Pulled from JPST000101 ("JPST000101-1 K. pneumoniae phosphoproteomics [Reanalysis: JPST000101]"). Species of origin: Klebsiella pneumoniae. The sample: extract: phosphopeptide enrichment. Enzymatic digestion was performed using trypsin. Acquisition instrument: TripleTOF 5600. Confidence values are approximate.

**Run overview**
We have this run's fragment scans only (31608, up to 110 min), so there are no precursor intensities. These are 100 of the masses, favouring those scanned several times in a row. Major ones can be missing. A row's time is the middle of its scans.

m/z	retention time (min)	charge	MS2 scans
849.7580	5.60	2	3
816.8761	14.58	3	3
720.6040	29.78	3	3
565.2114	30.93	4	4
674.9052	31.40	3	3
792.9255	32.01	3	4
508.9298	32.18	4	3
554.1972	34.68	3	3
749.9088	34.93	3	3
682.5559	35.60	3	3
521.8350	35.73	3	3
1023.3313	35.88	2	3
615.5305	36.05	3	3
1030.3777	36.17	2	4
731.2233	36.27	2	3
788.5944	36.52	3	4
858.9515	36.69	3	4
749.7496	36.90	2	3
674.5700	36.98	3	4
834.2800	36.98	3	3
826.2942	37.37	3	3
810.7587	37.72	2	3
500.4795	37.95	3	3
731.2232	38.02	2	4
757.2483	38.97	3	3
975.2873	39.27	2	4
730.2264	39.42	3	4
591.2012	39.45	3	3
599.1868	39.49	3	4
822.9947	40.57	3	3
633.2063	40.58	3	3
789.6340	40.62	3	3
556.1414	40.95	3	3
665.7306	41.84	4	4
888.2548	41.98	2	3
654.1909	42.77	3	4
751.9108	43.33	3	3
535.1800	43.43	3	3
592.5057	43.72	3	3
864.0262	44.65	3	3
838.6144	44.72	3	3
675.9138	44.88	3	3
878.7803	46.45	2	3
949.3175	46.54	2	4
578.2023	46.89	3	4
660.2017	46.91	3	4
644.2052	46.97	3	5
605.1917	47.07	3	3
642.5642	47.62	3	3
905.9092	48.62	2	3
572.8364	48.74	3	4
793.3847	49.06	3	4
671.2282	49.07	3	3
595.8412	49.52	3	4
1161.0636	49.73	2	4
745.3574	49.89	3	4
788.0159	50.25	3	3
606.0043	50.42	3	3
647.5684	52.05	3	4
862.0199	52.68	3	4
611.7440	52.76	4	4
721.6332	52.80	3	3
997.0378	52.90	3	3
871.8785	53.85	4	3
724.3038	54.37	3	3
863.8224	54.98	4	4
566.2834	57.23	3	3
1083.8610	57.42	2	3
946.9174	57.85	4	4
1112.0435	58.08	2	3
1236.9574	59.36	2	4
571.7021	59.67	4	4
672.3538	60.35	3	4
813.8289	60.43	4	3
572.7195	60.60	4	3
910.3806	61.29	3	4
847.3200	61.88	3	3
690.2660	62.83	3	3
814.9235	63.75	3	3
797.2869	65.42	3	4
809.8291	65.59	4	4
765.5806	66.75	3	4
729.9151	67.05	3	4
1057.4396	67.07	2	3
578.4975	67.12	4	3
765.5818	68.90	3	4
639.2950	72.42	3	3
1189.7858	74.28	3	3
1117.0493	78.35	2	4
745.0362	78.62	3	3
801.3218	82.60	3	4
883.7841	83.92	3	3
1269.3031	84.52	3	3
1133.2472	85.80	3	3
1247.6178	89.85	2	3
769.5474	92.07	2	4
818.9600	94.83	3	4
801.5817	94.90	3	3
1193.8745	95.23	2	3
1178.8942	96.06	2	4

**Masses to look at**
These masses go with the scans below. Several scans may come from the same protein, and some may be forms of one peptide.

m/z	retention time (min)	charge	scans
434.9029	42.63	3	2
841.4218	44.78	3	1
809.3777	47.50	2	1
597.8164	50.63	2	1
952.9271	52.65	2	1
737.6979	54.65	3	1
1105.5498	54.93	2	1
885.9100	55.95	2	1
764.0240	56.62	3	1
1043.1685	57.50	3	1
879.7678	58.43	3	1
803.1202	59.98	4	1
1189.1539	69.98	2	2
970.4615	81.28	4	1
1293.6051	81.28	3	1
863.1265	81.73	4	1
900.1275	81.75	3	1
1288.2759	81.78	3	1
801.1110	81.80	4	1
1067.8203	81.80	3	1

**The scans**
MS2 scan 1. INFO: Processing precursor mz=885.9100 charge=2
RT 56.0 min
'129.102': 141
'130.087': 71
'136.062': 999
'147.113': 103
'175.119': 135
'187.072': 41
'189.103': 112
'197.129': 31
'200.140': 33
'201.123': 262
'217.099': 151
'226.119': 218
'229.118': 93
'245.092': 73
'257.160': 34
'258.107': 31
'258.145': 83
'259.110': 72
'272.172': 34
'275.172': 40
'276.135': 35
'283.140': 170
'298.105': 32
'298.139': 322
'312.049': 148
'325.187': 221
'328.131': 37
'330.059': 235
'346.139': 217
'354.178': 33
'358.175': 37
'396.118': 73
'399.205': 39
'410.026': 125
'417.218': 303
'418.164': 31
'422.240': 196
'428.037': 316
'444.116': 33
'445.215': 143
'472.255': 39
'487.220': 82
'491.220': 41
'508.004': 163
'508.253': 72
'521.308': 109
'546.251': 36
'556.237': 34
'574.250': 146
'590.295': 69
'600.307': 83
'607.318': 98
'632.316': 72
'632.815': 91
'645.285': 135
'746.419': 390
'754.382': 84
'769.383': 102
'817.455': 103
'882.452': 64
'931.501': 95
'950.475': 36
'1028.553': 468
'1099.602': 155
Matches:
#1 DIS[Phospho]FEAPNAPQVFQK (0.99)
Protein: Protein-export protein SecB (secB, A6TFK4)
Peak identities: 147.113 [y1]; 275.172 [y2]; 422.240 [y3]; 521.308 [y4]; 746.419 [y6]; 817.455 [y7]; 931.501 [y8]; 1028.553 [y9]; 229.118 [b2]; 396.118 [b3]; 129.102 [y1-H2O]; 130.087 [y1-NH3]; 257.160 [y2-H2O]; 258.145 [y2-NH3]; 298.139 [b3-H3PO4]; 574.250 [b5-H3PO4]; 645.285 [b6-H3PO4]; 201.123 [a2]; 283.140 [internal APN]; 325.187 [internal PQV]; 354.178 [internal APNA]; 444.116 [internal S[Phospho]FE]; 472.255 [internal PQVF]; 508.253 [internal PNAPQ]; 607.318 [internal PNAPQV]

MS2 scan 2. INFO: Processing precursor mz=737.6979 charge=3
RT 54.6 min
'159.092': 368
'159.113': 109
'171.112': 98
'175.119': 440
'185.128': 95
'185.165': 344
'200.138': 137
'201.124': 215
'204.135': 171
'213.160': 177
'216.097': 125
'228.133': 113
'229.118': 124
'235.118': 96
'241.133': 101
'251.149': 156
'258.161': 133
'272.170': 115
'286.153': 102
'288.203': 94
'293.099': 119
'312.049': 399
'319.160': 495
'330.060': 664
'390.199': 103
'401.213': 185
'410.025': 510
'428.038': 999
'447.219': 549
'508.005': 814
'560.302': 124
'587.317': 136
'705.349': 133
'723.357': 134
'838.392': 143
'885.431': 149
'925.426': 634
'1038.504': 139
Matches:
#1 VIGTATSESGAQAISDYLGAN[Deamidated]GK (0.98)
Protein: 3-oxoacyl-[acyl-carrier-protein] reductase (fabG, A6T7F3)
Peak identities: 204.135 [y2]; 319.160 [y3]; 390.199 [y4]; 447.219 [y5]; 560.302 [y6]; 723.357 [y7]; 838.392 [y8]; 925.426 [y9]; 1038.504 [y10]; 213.160 [b2]; 185.165 [a2]; 216.097 [internal SGA]

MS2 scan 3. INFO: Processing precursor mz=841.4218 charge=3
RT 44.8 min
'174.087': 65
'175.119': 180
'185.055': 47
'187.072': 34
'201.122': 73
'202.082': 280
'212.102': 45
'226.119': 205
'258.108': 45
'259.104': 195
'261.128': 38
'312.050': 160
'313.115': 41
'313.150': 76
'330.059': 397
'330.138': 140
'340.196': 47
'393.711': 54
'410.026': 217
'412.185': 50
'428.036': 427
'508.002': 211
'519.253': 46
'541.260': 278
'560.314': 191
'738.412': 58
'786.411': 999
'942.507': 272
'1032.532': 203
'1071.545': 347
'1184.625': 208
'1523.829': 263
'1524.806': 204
Matches:
#1 NSGAEPQSLDPNKIEGVPEANISR (0.90)
Protein: Periplasmic oligopeptide-binding protein OppA (oppA, A0A081LW21)
Peak identities: 175.119 [y1]; 560.314 [y5]; 786.411 [y7]; 393.711 [y7++]; 942.507 [y9]; 1071.545 [y10]; 1184.625 [y11]; 1523.829 [y14]; 1032.532 [y19++]; 202.082 [b2]; 259.104 [b3]; 330.138 [b4]; 185.055 [b2-NH3]; 313.115 [b4-NH3]; 174.087 [a2]; 187.072 [internal EG]; 201.122 [internal SL]; 212.102 [internal PN]; 226.119 [internal PQ]; 258.108 [internal GAE]; 313.150 [internal PQS]; 340.196 [internal PNK]; 412.185 [internal PEAN]; 541.260 [internal PQSLD]

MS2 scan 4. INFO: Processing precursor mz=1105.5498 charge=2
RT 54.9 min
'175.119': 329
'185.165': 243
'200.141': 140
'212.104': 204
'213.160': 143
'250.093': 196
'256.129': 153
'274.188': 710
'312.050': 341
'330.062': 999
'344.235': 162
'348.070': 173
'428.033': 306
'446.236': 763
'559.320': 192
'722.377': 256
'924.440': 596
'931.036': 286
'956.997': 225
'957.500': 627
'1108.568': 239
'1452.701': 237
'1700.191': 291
Against scan 2, the neutral mass is about 0.99 Da lighter. Recurring here: scan 2's b2. Moved by the same mass: that scan's y5 to 446.236, y6 to 559.320, y7 to 722.377, y9 to 924.440.
Matches:
#1 VIGTATSESGAQAISDYLGANGK (0.90)
Protein: 3-oxoacyl-[acyl-carrier-protein] reductase (fabG, A6T7F3)
Peak identities: 446.236 [y5]; 559.320 [y6]; 722.377 [y7]; 924.440 [y9]; 1108.568 [y11]; 213.160 [b2]; 185.165 [a2]

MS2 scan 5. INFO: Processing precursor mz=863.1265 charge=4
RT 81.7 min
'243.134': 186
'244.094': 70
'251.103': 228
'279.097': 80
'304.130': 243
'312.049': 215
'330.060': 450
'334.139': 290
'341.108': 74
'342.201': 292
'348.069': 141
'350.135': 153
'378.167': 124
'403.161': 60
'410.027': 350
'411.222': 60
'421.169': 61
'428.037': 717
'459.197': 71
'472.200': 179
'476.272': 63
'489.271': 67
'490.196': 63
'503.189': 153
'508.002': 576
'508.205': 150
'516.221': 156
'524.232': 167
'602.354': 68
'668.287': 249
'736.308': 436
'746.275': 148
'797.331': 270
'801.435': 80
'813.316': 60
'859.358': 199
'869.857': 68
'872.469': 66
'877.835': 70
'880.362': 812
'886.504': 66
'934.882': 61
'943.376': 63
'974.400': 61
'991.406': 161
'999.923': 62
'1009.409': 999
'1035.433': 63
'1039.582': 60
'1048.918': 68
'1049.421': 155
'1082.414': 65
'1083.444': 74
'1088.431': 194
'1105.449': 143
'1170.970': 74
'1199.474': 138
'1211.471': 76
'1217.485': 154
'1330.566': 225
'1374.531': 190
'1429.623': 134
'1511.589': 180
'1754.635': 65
Matches:
#1 DLISSFADYVLENDLGGEHYSDPDLTC[Glutathione]R (0.35)
Protein: Cupin domain-containing protein (FXN67_24395, A0A5D3JN41), if the peptide is right
Peak identities: 797.331 [y4]; 1009.409 [y6]; 1211.471 [y8]; 1374.531 [y9]; 1511.589 [y10]; 877.835 [y13++]; 1048.918 [y16++]; 342.201 [b3]; 991.406 [y6-H2O]; 411.222 [b4-H2O]; 244.094 [internal GGE]; 334.139 [internal FAD]; 350.135 [internal ADY]; 378.167 [internal DYV]; 421.169 [internal SFAD]; 503.189 [internal HYSD]; 1049.421 [y16++ 13C]

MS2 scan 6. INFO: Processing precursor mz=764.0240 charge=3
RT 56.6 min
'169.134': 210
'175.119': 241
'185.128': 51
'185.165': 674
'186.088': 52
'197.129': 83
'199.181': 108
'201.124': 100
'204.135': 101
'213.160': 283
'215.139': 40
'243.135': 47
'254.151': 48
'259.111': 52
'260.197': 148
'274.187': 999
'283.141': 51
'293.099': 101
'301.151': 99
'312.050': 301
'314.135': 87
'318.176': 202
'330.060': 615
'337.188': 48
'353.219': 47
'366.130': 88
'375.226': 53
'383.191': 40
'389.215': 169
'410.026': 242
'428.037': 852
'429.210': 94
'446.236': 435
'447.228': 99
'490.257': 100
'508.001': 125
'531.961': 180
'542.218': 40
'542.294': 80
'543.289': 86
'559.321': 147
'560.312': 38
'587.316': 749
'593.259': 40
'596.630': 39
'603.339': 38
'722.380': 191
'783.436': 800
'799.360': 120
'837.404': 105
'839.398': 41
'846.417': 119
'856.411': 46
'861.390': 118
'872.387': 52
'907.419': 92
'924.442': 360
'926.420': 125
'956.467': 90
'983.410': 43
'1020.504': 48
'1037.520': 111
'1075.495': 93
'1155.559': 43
Matches:
#1 VIGTATS[Phospho]ESGAQAISDYLGANGK (0.35)
#2 VIGTAT[Phospho]SESGAQAISDYLGANGK (0.25)
#3 VIGT[Phospho]ATSESGAQAISDYLGANGK (0.25)
#4 VIGTATSES[Phospho]GAQAISDYLGANGK (0.15)
Protein: 3-oxoacyl-[acyl-carrier-protein] reductase (fabG, A6T7F3)
Peak identities for the leading candidate: 204.135 [y2]; 318.176 [y3]; 389.215 [y4]; 446.236 [y5]; 559.321 [y6]; 722.380 [y7]; 837.404 [y8]; 924.442 [y9]; 1037.520 [y10]; 213.160 [b2]; 983.410 [b10]; 301.151 [y3-NH3]; 429.210 [y5-NH3]; 542.294 [y6-NH3]; 907.419 [y9-NH3]; 1020.504 [y10-NH3]; 353.219 [b4-H2O]; 956.467 [b11-H3PO4]; 1155.559 [b13-H3PO4]; 185.165 [a2]; 366.130 [internal SDY]

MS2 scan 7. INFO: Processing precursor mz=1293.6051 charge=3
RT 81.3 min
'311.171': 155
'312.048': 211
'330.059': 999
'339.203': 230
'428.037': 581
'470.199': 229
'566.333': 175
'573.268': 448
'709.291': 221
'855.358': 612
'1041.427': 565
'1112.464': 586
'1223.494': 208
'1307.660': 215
Matches:
#1 GTFPQLNLAPVNFDALFM[Oxidation]NYLQQQAGEGAEQHQDA (0.60)
Protein: Protein-export protein SecB (secB, A6TFK4), if the peptide is right
Peak identities: 470.199 [y4]; 855.358 [y8]; 1041.427 [y10]; 1112.464 [y11]; 709.291 [y6-H2O]; 1223.494 [y12-NH3]; 311.171 [internal PVN]; 339.203 [internal PQL]; 566.333 [internal PQLNL]; 573.268 [internal PVNFD]

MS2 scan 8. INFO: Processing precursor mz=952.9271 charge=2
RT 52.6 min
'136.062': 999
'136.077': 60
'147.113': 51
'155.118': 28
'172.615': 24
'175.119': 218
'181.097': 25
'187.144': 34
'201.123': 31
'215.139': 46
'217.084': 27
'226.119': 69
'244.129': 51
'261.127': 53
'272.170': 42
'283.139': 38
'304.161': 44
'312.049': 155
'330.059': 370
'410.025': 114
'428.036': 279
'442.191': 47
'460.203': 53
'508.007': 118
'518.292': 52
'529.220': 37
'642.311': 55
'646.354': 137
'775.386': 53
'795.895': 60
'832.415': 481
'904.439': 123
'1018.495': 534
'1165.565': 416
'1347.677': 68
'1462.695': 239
Matches:
#1 TDKDS[Phospho]LFWGEQTIER (0.99)
Protein: YccJ protein (yccJ, A0A3S4HG79)
Peak identities: 175.119 [y1]; 304.161 [y2]; 518.292 [y4]; 646.354 [y5]; 775.386 [y6]; 832.415 [y7]; 1018.495 [y8]; 1165.565 [y9]; 217.084 [b2]; 460.203 [b4]; 1347.677 [y11-H3PO4]; 1462.695 [y12-H3PO4]; 795.895 [y13-H3PO4++]; 442.191 [b4-H2O]; 529.220 [b5-H3PO4]; 642.311 [b6-H3PO4]; 187.144 [internal TI-CO]; 215.139 [internal TI]; 244.129 [internal DK]

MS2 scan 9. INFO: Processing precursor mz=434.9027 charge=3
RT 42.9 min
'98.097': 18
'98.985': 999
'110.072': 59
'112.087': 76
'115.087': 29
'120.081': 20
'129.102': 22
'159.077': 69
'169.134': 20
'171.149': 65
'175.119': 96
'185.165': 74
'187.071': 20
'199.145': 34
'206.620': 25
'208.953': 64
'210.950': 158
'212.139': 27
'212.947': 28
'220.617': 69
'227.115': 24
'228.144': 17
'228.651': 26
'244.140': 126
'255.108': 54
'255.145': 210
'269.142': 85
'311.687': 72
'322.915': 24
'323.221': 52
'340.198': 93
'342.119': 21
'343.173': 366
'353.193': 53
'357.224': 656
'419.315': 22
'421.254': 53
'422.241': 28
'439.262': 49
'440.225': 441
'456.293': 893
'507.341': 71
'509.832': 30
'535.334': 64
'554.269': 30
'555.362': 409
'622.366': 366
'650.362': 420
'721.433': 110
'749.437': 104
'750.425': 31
Matches:
#1 DARPPLVVIS[Phospho]R (0.99)
Protein: 3'(2'),5'-bisphosphate nucleotidase CysQ (cysQ, A6THC5)
Peak identities: 175.119 [y1]; 342.119 [y2]; 554.269 [y4]; 187.071 [b2]; 343.173 [b3]; 440.225 [b4]; 220.617 [b4++]; 269.142 [b5++]; 650.362 [b6]; 749.437 [b7]; 244.140 [y2-H3PO4]; 357.224 [y3-H3PO4]; 456.293 [y4-H3PO4]; 228.651 [y4-H3PO4++]; 555.362 [y5-H3PO4]; 509.832 [y9-H3PO4++]; 159.077 [a2]; 622.366 [a6]; 721.433 [a7]; 171.149 [internal VV-CO]; 199.145 [internal VV]; 228.144 [internal AR]; 112.087 [R-NH3 immonium]

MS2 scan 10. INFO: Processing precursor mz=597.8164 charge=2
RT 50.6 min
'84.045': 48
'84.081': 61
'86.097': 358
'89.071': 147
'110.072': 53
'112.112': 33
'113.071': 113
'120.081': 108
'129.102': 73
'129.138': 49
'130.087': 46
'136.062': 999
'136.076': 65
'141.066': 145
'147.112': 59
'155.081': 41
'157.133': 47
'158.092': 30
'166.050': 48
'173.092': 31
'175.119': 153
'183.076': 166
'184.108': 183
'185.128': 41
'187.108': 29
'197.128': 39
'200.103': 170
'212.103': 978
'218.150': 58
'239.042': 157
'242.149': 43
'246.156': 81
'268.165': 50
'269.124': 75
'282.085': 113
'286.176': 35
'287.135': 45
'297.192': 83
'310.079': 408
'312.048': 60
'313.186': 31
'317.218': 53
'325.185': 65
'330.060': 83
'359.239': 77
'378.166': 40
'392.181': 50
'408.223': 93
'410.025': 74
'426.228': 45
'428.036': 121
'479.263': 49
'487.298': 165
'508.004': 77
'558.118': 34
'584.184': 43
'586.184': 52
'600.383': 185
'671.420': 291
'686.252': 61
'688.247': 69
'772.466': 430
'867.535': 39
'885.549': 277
Matches:
#1 S[Phospho]AALTALQLAR (0.99)
Protein: PTS lactose transporter subunit IIA (chbA_2, A0A060VD99)
Peak identities: 175.119 [y1]; 246.156 [y2]; 359.239 [y3]; 487.298 [y4]; 600.383 [y5]; 671.420 [y6]; 772.466 [y7]; 885.549 [y8]; 239.042 [b2]; 310.079 [b3]; 158.092 [y1-NH3]; 867.535 [y8-H2O]; 141.066 [b2-H3PO4]; 212.103 [b3-H3PO4]; 325.185 [b4-H3PO4]; 282.085 [a3]; 155.081 [internal TA-H2O]; 157.133 [internal AL-CO]; 173.092 [internal TA]; 185.128 [internal AL]; 242.149 [internal LQ]; 268.165 [internal ALT-H2O]; 286.176 [internal ALT]; 313.186 [internal ALQ]; 84.045 [Q-NH3 immonium]; 86.097 [L/I immonium]

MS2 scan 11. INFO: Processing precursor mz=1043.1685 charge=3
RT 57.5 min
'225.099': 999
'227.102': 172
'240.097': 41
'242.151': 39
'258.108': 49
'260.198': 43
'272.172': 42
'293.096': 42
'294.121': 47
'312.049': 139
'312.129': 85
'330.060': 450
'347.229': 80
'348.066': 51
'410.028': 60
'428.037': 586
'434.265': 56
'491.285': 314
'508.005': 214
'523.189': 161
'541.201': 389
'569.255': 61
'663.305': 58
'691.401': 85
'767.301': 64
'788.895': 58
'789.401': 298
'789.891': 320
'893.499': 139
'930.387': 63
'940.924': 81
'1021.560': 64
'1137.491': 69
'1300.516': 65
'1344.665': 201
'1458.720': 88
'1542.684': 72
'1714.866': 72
Matches:
#1 SHSNDPELQEYLEQLGEHQTTSIGSSLK (0.99)
Protein: 3'(2'),5'-bisphosphate nucleotidase CysQ (cysQ, A6THC5)
Peak identities: 260.198 [y2]; 347.229 [y3]; 434.265 [y4]; 491.285 [y5]; 691.401 [y7]; 893.499 [y9]; 1021.560 [y10]; 1344.665 [y13]; 1714.866 [y16]; 225.099 [b2]; 312.129 [b3]; 541.201 [b5]; 767.301 [b7]; 1137.491 [b10]; 569.255 [b10++]; 1542.684 [b13]; 294.121 [b3-H2O]; 523.189 [b5-H2O]; 227.102 [internal PE]; 240.097 [internal QE-H2O]; 242.151 [internal LQ]; 258.108 [internal QE]

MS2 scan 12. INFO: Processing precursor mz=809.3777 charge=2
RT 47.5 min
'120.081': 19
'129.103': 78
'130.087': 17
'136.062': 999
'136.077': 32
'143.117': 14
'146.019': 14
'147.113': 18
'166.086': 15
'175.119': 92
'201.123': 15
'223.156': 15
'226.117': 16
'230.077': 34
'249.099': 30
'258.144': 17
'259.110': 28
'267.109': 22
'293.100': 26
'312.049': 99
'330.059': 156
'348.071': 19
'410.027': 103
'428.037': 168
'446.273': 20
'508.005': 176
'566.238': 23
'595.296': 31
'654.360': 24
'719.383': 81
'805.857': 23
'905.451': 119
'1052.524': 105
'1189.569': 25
Matches:
#1 DGGAQHFADC[Carbamidomethyl]ISAIR (0.99)
Protein: Lipoyl synthase (lipA, A6T689)
Peak identities: 175.119 [y1]; 446.273 [y4]; 719.383 [y6]; 905.451 [y8]; 1052.524 [y9]; 1189.569 [y10]; 595.296 [y10++]; 230.077 [b3]; 566.238 [b6]; 120.081 [F immonium]

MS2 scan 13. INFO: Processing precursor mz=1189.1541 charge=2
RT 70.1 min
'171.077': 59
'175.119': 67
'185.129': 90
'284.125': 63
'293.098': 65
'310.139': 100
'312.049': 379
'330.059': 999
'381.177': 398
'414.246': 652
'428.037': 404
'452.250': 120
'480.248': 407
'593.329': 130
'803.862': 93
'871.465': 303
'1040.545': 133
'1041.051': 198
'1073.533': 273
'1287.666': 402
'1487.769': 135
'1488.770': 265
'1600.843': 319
Matches:
#1 IALPPDAVLTVTLSDASLADAPAR (0.90)
Protein: Glycoprotein-polysaccharide metabolism (BANRA_00566, W9BEM8)
Peak identities: 175.119 [y1]; 414.246 [y4]; 871.465 [y9]; 1073.533 [y11]; 1287.666 [y13]; 1487.769 [y15]; 1600.843 [y16]; 1040.545 [y21++]; 185.129 [b2]; 284.125 [internal PDA]; 310.139 [internal PPD]; 381.177 [internal PPDA]; 480.248 [internal PPDAV]; 593.329 [internal PPDAVL]; 1041.051 [y21++ 13C]

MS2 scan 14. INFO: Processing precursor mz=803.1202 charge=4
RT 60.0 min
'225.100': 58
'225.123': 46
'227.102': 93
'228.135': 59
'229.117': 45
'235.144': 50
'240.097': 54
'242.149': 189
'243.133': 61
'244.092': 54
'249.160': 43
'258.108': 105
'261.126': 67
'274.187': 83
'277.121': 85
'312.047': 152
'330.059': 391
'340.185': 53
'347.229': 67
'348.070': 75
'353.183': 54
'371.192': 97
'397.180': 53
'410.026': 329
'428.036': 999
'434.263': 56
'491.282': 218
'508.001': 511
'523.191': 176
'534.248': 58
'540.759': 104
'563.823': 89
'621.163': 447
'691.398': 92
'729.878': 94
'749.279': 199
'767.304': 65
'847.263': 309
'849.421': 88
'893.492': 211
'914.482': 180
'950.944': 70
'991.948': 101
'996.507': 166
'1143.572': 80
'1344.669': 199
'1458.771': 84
Matches:
#1 SHS[Phospho]NDPELQEYLEQLGEHQTTSIGSSLK with an M+2 precursor (0.75)
#2 S[Phospho]HSNDPELQEYLEQLGEHQTTSIGSSLK with an M+2 precursor (0.15)
Protein: 3'(2'),5'-bisphosphate nucleotidase CysQ (cysQ, A6THC5)
Peak identities for the leading candidate: 347.229 [y3]; 434.263 [y4]; 491.282 [y5]; 691.398 [y7]; 893.492 [y9]; 1344.669 [y13]; 914.482 [y17++]; 225.100 [b2]; 621.163 [b5]; 847.263 [b7]; 849.421 [y16-NH3++]; 523.191 [b5-H3PO4]; 749.279 [b7-H3PO4]; 340.185 [internal PEL]; 353.183 [internal ELQ-H2O]; 371.192 [internal ELQ]

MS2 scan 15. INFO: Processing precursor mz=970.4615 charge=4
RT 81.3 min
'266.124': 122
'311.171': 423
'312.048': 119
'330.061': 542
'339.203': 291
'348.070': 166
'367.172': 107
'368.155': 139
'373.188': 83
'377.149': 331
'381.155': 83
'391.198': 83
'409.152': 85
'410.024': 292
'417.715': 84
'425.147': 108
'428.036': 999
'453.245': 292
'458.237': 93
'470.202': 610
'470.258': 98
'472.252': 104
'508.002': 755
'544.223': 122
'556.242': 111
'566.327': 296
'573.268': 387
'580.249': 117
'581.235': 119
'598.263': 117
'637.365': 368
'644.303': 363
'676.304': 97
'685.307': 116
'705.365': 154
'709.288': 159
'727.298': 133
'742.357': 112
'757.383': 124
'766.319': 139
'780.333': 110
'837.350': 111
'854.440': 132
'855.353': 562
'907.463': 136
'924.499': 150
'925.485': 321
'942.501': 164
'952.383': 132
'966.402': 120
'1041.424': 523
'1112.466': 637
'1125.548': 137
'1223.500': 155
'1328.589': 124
Matches:
#1 GTFPQLNLAPVNFDALFM[Oxidation]NYLQQQAGEGAEQHQDA (0.60)
Protein: Protein-export protein SecB (secB, A6TFK4), if the peptide is right
Peak identities: 470.202 [y4]; 598.263 [y5]; 727.298 [y6]; 855.353 [y8]; 1041.424 [y10]; 1112.466 [y11]; 942.501 [b9]; 580.249 [y5-H2O]; 581.235 [y5-NH3]; 709.288 [y6-H2O]; 780.333 [y7-H2O]; 837.350 [y8-H2O]; 966.402 [y9-H2O]; 1223.500 [y12-NH3]; 854.440 [b8-NH3]; 924.499 [b9-H2O]; 925.485 [b9-NH3]; 311.171 [internal PVN]; 339.203 [internal PQL]; 373.188 [internal FPQ]; 377.149 [internal NFD]; 391.198 [internal NYL]; 409.152 [internal FM[Oxidation]N]; 425.147 [internal M[Oxidation]NY]; 453.245 [internal PQLN]; 458.237 [internal PVNF]; 566.327 [internal PQLNL]; 573.268 [internal PVNFD]; 637.365 [internal PQLNLA]; 644.303 [internal PVNFDA]

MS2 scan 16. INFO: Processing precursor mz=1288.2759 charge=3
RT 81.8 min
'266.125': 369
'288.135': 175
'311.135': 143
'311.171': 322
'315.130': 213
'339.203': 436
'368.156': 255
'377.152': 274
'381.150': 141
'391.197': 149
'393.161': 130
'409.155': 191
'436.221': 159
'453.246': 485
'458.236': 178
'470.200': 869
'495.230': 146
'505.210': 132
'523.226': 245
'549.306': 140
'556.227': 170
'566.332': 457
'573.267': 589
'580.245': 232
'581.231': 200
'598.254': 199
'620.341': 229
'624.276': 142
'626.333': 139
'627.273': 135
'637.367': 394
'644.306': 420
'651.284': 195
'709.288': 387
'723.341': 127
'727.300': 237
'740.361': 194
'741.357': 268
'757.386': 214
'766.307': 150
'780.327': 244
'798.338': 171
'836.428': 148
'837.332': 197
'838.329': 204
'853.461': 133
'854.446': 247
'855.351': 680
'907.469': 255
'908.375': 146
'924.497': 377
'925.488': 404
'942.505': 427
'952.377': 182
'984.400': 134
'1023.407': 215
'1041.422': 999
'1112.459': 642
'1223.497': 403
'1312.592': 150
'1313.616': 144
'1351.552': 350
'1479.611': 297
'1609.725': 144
Matches:
#1 GTFPQLNLAPVNFDALFMNYLQQQAGEGAEQHQDA (0.90)
Protein: Protein-export protein SecB (secB, A6TFK4)
Peak identities: 470.200 [y4]; 598.254 [y5]; 727.300 [y6]; 798.338 [y7]; 855.351 [y8]; 984.400 [y9]; 1041.422 [y10]; 1112.459 [y11]; 1609.725 [y15]; 942.505 [b9]; 315.130 [y3-H2O]; 580.245 [y5-H2O]; 581.231 [y5-NH3]; 709.288 [y6-H2O]; 780.327 [y7-H2O]; 838.329 [y8-NH3]; 1023.407 [y10-H2O]; 1223.497 [y12-NH3]; 1351.552 [y13-NH3]; 1479.611 [y14-NH3]; 288.135 [b3-H2O]; 626.333 [b6-H2O]; 741.357 [b7-NH3]; 853.461 [b8-H2O]; 854.446 [b8-NH3]; 924.497 [b9-H2O]; 266.125 [internal QH]; 311.171 [internal PVN]; 339.203 [internal PQL]; 381.150 [internal HQD]; 391.197 [internal NYL]; 393.161 [internal FMN]; 409.155 [internal MNY]; 453.246 [internal PQLN]; 458.236 [internal PVNF]; 523.226 [internal EQHQ]; 566.332 [internal PQLNL]; 573.267 [internal PVNFD]; 637.367 [internal PQLNLA]; 644.306 [internal PVNFDA]

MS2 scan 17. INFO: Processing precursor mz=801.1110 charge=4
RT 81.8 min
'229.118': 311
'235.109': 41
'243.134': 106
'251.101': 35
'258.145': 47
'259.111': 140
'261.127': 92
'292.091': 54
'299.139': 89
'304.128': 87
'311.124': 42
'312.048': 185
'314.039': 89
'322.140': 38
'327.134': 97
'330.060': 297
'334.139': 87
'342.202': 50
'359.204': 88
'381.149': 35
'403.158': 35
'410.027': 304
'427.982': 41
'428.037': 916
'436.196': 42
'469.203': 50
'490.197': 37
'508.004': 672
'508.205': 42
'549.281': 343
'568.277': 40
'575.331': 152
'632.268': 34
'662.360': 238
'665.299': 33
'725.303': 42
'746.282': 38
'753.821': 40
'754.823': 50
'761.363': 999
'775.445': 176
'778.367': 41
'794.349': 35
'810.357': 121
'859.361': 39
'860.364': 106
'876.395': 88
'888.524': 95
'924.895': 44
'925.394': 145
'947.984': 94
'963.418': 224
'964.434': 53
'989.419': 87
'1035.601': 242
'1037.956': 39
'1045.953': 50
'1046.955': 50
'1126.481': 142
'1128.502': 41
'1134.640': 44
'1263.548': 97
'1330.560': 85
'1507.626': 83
Matches:
#1 DLISSFADYVLENDLGGEHYSDPDLTC[Carbamidomethyl]R (0.99)
Protein: Cupin domain-containing protein (FXN67_24395, A0A5D3JN41)
Peak identities: 436.196 [y3]; 549.281 [y4]; 761.363 [y6]; 876.395 [y7]; 963.418 [y8]; 1126.481 [y9]; 1263.548 [y10]; 632.268 [y10++]; 725.303 [y12++]; 753.821 [y13++]; 810.357 [y14++]; 924.895 [y16++]; 989.419 [y17++]; 1045.953 [y18++]; 229.118 [b2]; 342.202 [b3]; 859.361 [y7-NH3]; 304.128 [internal SSF-H2O]; 322.140 [internal SSF]; 334.139 [internal FAD]; 381.149 [internal GGEH]; 490.197 [internal DLTC[Carbamidomethyl]]

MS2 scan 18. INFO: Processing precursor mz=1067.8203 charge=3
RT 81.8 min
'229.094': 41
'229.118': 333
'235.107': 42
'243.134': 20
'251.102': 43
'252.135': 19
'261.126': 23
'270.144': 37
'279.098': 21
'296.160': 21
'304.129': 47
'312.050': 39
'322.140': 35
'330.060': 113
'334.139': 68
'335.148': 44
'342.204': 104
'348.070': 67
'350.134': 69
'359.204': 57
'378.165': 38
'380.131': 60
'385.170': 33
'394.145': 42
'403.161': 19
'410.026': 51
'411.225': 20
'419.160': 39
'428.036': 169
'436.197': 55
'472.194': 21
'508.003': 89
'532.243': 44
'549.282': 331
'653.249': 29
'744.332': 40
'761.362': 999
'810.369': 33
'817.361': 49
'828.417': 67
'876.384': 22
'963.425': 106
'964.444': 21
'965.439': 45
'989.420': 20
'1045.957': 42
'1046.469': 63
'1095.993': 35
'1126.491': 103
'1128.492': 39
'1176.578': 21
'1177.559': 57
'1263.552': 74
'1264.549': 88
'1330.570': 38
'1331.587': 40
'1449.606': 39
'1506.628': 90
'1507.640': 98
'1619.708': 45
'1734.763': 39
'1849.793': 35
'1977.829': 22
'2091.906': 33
Same neutral mass as scan 17, at another charge and at about the same time. Shared peaks include that scan's y6, y7, y8, y9, y10, y14++, y17++ and y18++.
Matches:
#1 DLISSFADYVLENDLGGEHYSDPDLTC[Carbamidomethyl]R (0.99)
Protein: Cupin domain-containing protein (FXN67_24395, A0A5D3JN41)
Peak identities: 335.148 [y2]; 436.197 [y3]; 549.282 [y4]; 761.362 [y6]; 876.384 [y7]; 963.425 [y8]; 1126.491 [y9]; 1263.552 [y10]; 1449.606 [y12]; 1506.628 [y13]; 1619.708 [y14]; 810.369 [y14++]; 1734.763 [y15]; 1977.829 [y17]; 989.420 [y17++]; 1045.957 [y18++]; 229.118 [b2]; 342.204 [b3]; 744.332 [y6-NH3]; 411.225 [b4-H2O]; 235.107 [internal SF]; 243.134 [internal LE]; 251.102 [internal YS]; 279.098 [internal DY]; 304.129 [internal SSF-H2O]; 322.140 [internal SSF]; 334.139 [internal FAD]; 350.134 [internal ADY]; 378.165 [internal DYV]; 1264.549 [y10 13C]; 1507.640 [y13 13C]

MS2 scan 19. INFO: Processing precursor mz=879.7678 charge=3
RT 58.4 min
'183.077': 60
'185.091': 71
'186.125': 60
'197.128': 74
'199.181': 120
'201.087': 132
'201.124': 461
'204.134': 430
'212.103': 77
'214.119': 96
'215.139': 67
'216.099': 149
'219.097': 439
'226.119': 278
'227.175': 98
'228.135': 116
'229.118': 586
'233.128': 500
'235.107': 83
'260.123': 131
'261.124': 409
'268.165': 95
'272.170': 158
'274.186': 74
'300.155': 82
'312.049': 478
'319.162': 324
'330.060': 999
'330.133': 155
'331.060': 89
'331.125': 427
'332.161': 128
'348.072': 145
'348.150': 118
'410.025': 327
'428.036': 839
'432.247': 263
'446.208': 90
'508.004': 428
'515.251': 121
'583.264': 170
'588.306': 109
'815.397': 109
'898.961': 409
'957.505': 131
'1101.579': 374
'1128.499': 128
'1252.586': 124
Matches:
#1 TASPYASYPQYGHIVNVDEIIDGK (0.90)
Protein: Periplasmic oligopeptide-binding protein OppA (oppA, A0A081LW21)
Peak identities: 204.134 [y2]; 319.162 [y3]; 432.247 [y4]; 1101.579 [y10]; 898.961 [y16++]; 260.123 [b3]; 186.125 [y2-H2O]

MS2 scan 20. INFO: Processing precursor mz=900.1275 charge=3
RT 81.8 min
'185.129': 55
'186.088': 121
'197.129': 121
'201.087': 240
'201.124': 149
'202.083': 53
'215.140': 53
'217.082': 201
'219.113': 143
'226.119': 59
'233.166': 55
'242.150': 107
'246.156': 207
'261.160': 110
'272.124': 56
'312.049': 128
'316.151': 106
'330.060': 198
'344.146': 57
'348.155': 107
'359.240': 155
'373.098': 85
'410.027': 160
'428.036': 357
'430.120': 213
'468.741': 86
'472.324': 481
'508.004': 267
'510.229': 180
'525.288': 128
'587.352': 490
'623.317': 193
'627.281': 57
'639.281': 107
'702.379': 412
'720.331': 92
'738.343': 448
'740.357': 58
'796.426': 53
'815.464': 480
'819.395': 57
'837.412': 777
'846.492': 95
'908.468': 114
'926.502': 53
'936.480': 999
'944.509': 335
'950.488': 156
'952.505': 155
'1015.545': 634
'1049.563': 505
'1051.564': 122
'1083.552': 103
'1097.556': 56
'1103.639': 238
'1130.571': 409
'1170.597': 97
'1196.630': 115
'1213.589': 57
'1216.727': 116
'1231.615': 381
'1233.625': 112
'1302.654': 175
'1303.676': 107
Matches:
#1 VSDHALDVVLFAEATDAELDDILAR (0.99)
Protein: Uronate isomerase (uxaC, A6TED1)
Peak identities: 246.156 [y2]; 359.240 [y3]; 472.324 [y4]; 587.352 [y5]; 702.379 [y6]; 815.464 [y7]; 944.509 [y8]; 1015.545 [y9]; 1130.571 [y10]; 1231.615 [y11]; 1302.654 [y12]; 510.229 [b5]; 623.317 [b6]; 738.343 [b7]; 837.412 [b8]; 936.480 [b9]; 468.741 [b9++]; 1049.563 [b10]; 525.288 [b10++]; 1196.630 [b11]; 926.502 [y8-H2O]; 720.331 [b7-H2O]; 819.395 [b8-H2O]; 185.129 [internal AL]; 201.087 [internal AE]; 217.082 [internal TD]; 219.113 [internal FA]; 233.166 [internal LF-CO]; 261.160 [internal LF]; 272.124 [internal AEA]; 344.146 [internal LDD]; 348.155 [internal FAE]

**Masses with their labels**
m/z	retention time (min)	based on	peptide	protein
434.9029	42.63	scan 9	DARPPLVVIS[Phospho]R	cysQ
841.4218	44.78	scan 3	NSGAEPQSLDPNKIEGVPEANISR	oppA
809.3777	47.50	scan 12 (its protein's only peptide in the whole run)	DGGAQHFADC[Carbamidomethyl]ISAIR	lipA (rests on one peptide)
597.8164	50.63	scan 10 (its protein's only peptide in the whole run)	S[Phospho]AALTALQLAR	PTS lactose transporter subunit IIA (A0A060VD99) (rests on one peptide)
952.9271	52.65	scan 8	TDKDS[Phospho]LFWGEQTIER	yccJ
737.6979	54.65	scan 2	VIGTATSESGAQAISDYLGAN[Deamidated]GK	fabG
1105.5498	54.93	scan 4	VIGTATSESGAQAISDYLGANGK	fabG
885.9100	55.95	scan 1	DIS[Phospho]FEAPNAPQVFQK	secB
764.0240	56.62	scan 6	VIGTATS[Phospho]ESGAQAISDYLGANGK (site uncertain)	fabG
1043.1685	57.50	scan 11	SHSNDPELQEYLEQLGEHQTTSIGSSLK	cysQ
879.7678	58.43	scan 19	TASPYASYPQYGHIVNVDEIIDGK	oppA
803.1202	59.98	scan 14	SHS[Phospho]NDPELQEYLEQLGEHQTTSIGSSLK with an M+2 precursor (site uncertain)	cysQ
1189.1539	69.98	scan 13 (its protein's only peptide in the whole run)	IALPPDAVLTVTLSDASLADAPAR	Glycoprotein-polysaccharide metabolism (W9BEM8) (rests on one peptide)
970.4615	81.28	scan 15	GTFPQLNLAPVNFDALFM[Oxidation]NYLQQQAGEGAEQHQDA (uncertain)	secB, if the peptide is right
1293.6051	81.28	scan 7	GTFPQLNLAPVNFDALFM[Oxidation]NYLQQQAGEGAEQHQDA (uncertain)	secB, if the peptide is right
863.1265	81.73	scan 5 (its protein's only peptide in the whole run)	DLISSFADYVLENDLGGEHYSDPDLTC[Glutathione]R (only a guess)	Cupin domain-containing protein (A0A5D3JN41), if the peptide is right (rests on one peptide)
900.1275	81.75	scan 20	VSDHALDVVLFAEATDAELDDILAR	uxaC
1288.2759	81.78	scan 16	GTFPQLNLAPVNFDALFMNYLQQQAGEGAEQHQDA	secB
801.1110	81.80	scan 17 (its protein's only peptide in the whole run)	DLISSFADYVLENDLGGEHYSDPDLTC[Carbamidomethyl]R	Cupin domain-containing protein (A0A5D3JN41) (rests on one peptide)
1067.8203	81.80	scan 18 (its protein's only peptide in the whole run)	DLISSFADYVLENDLGGEHYSDPDLTC[Carbamidomethyl]R	Cupin domain-containing protein (A0A5D3JN41) (rests on one peptide)

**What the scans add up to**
- Scans 1 and 16: 2 peptides of Protein-export protein SecB (secB, A6TFK4). These scans cover residues 20-34 and 121-155 of its 155 residues. Scans 7 and 15 may belong here too.
- Scans 3 and 19: 2 peptides of Periplasmic oligopeptide-binding protein OppA (oppA, A0A081LW21). These scans cover residues 44-67 and 132-155 of its 544 residues.
- Scans 9, 11 and 14: 2 peptides of 3'(2'),5'-bisphosphate nucleotidase CysQ (cysQ, A6THC5). These scans cover residues 146-184 of its 247 residues.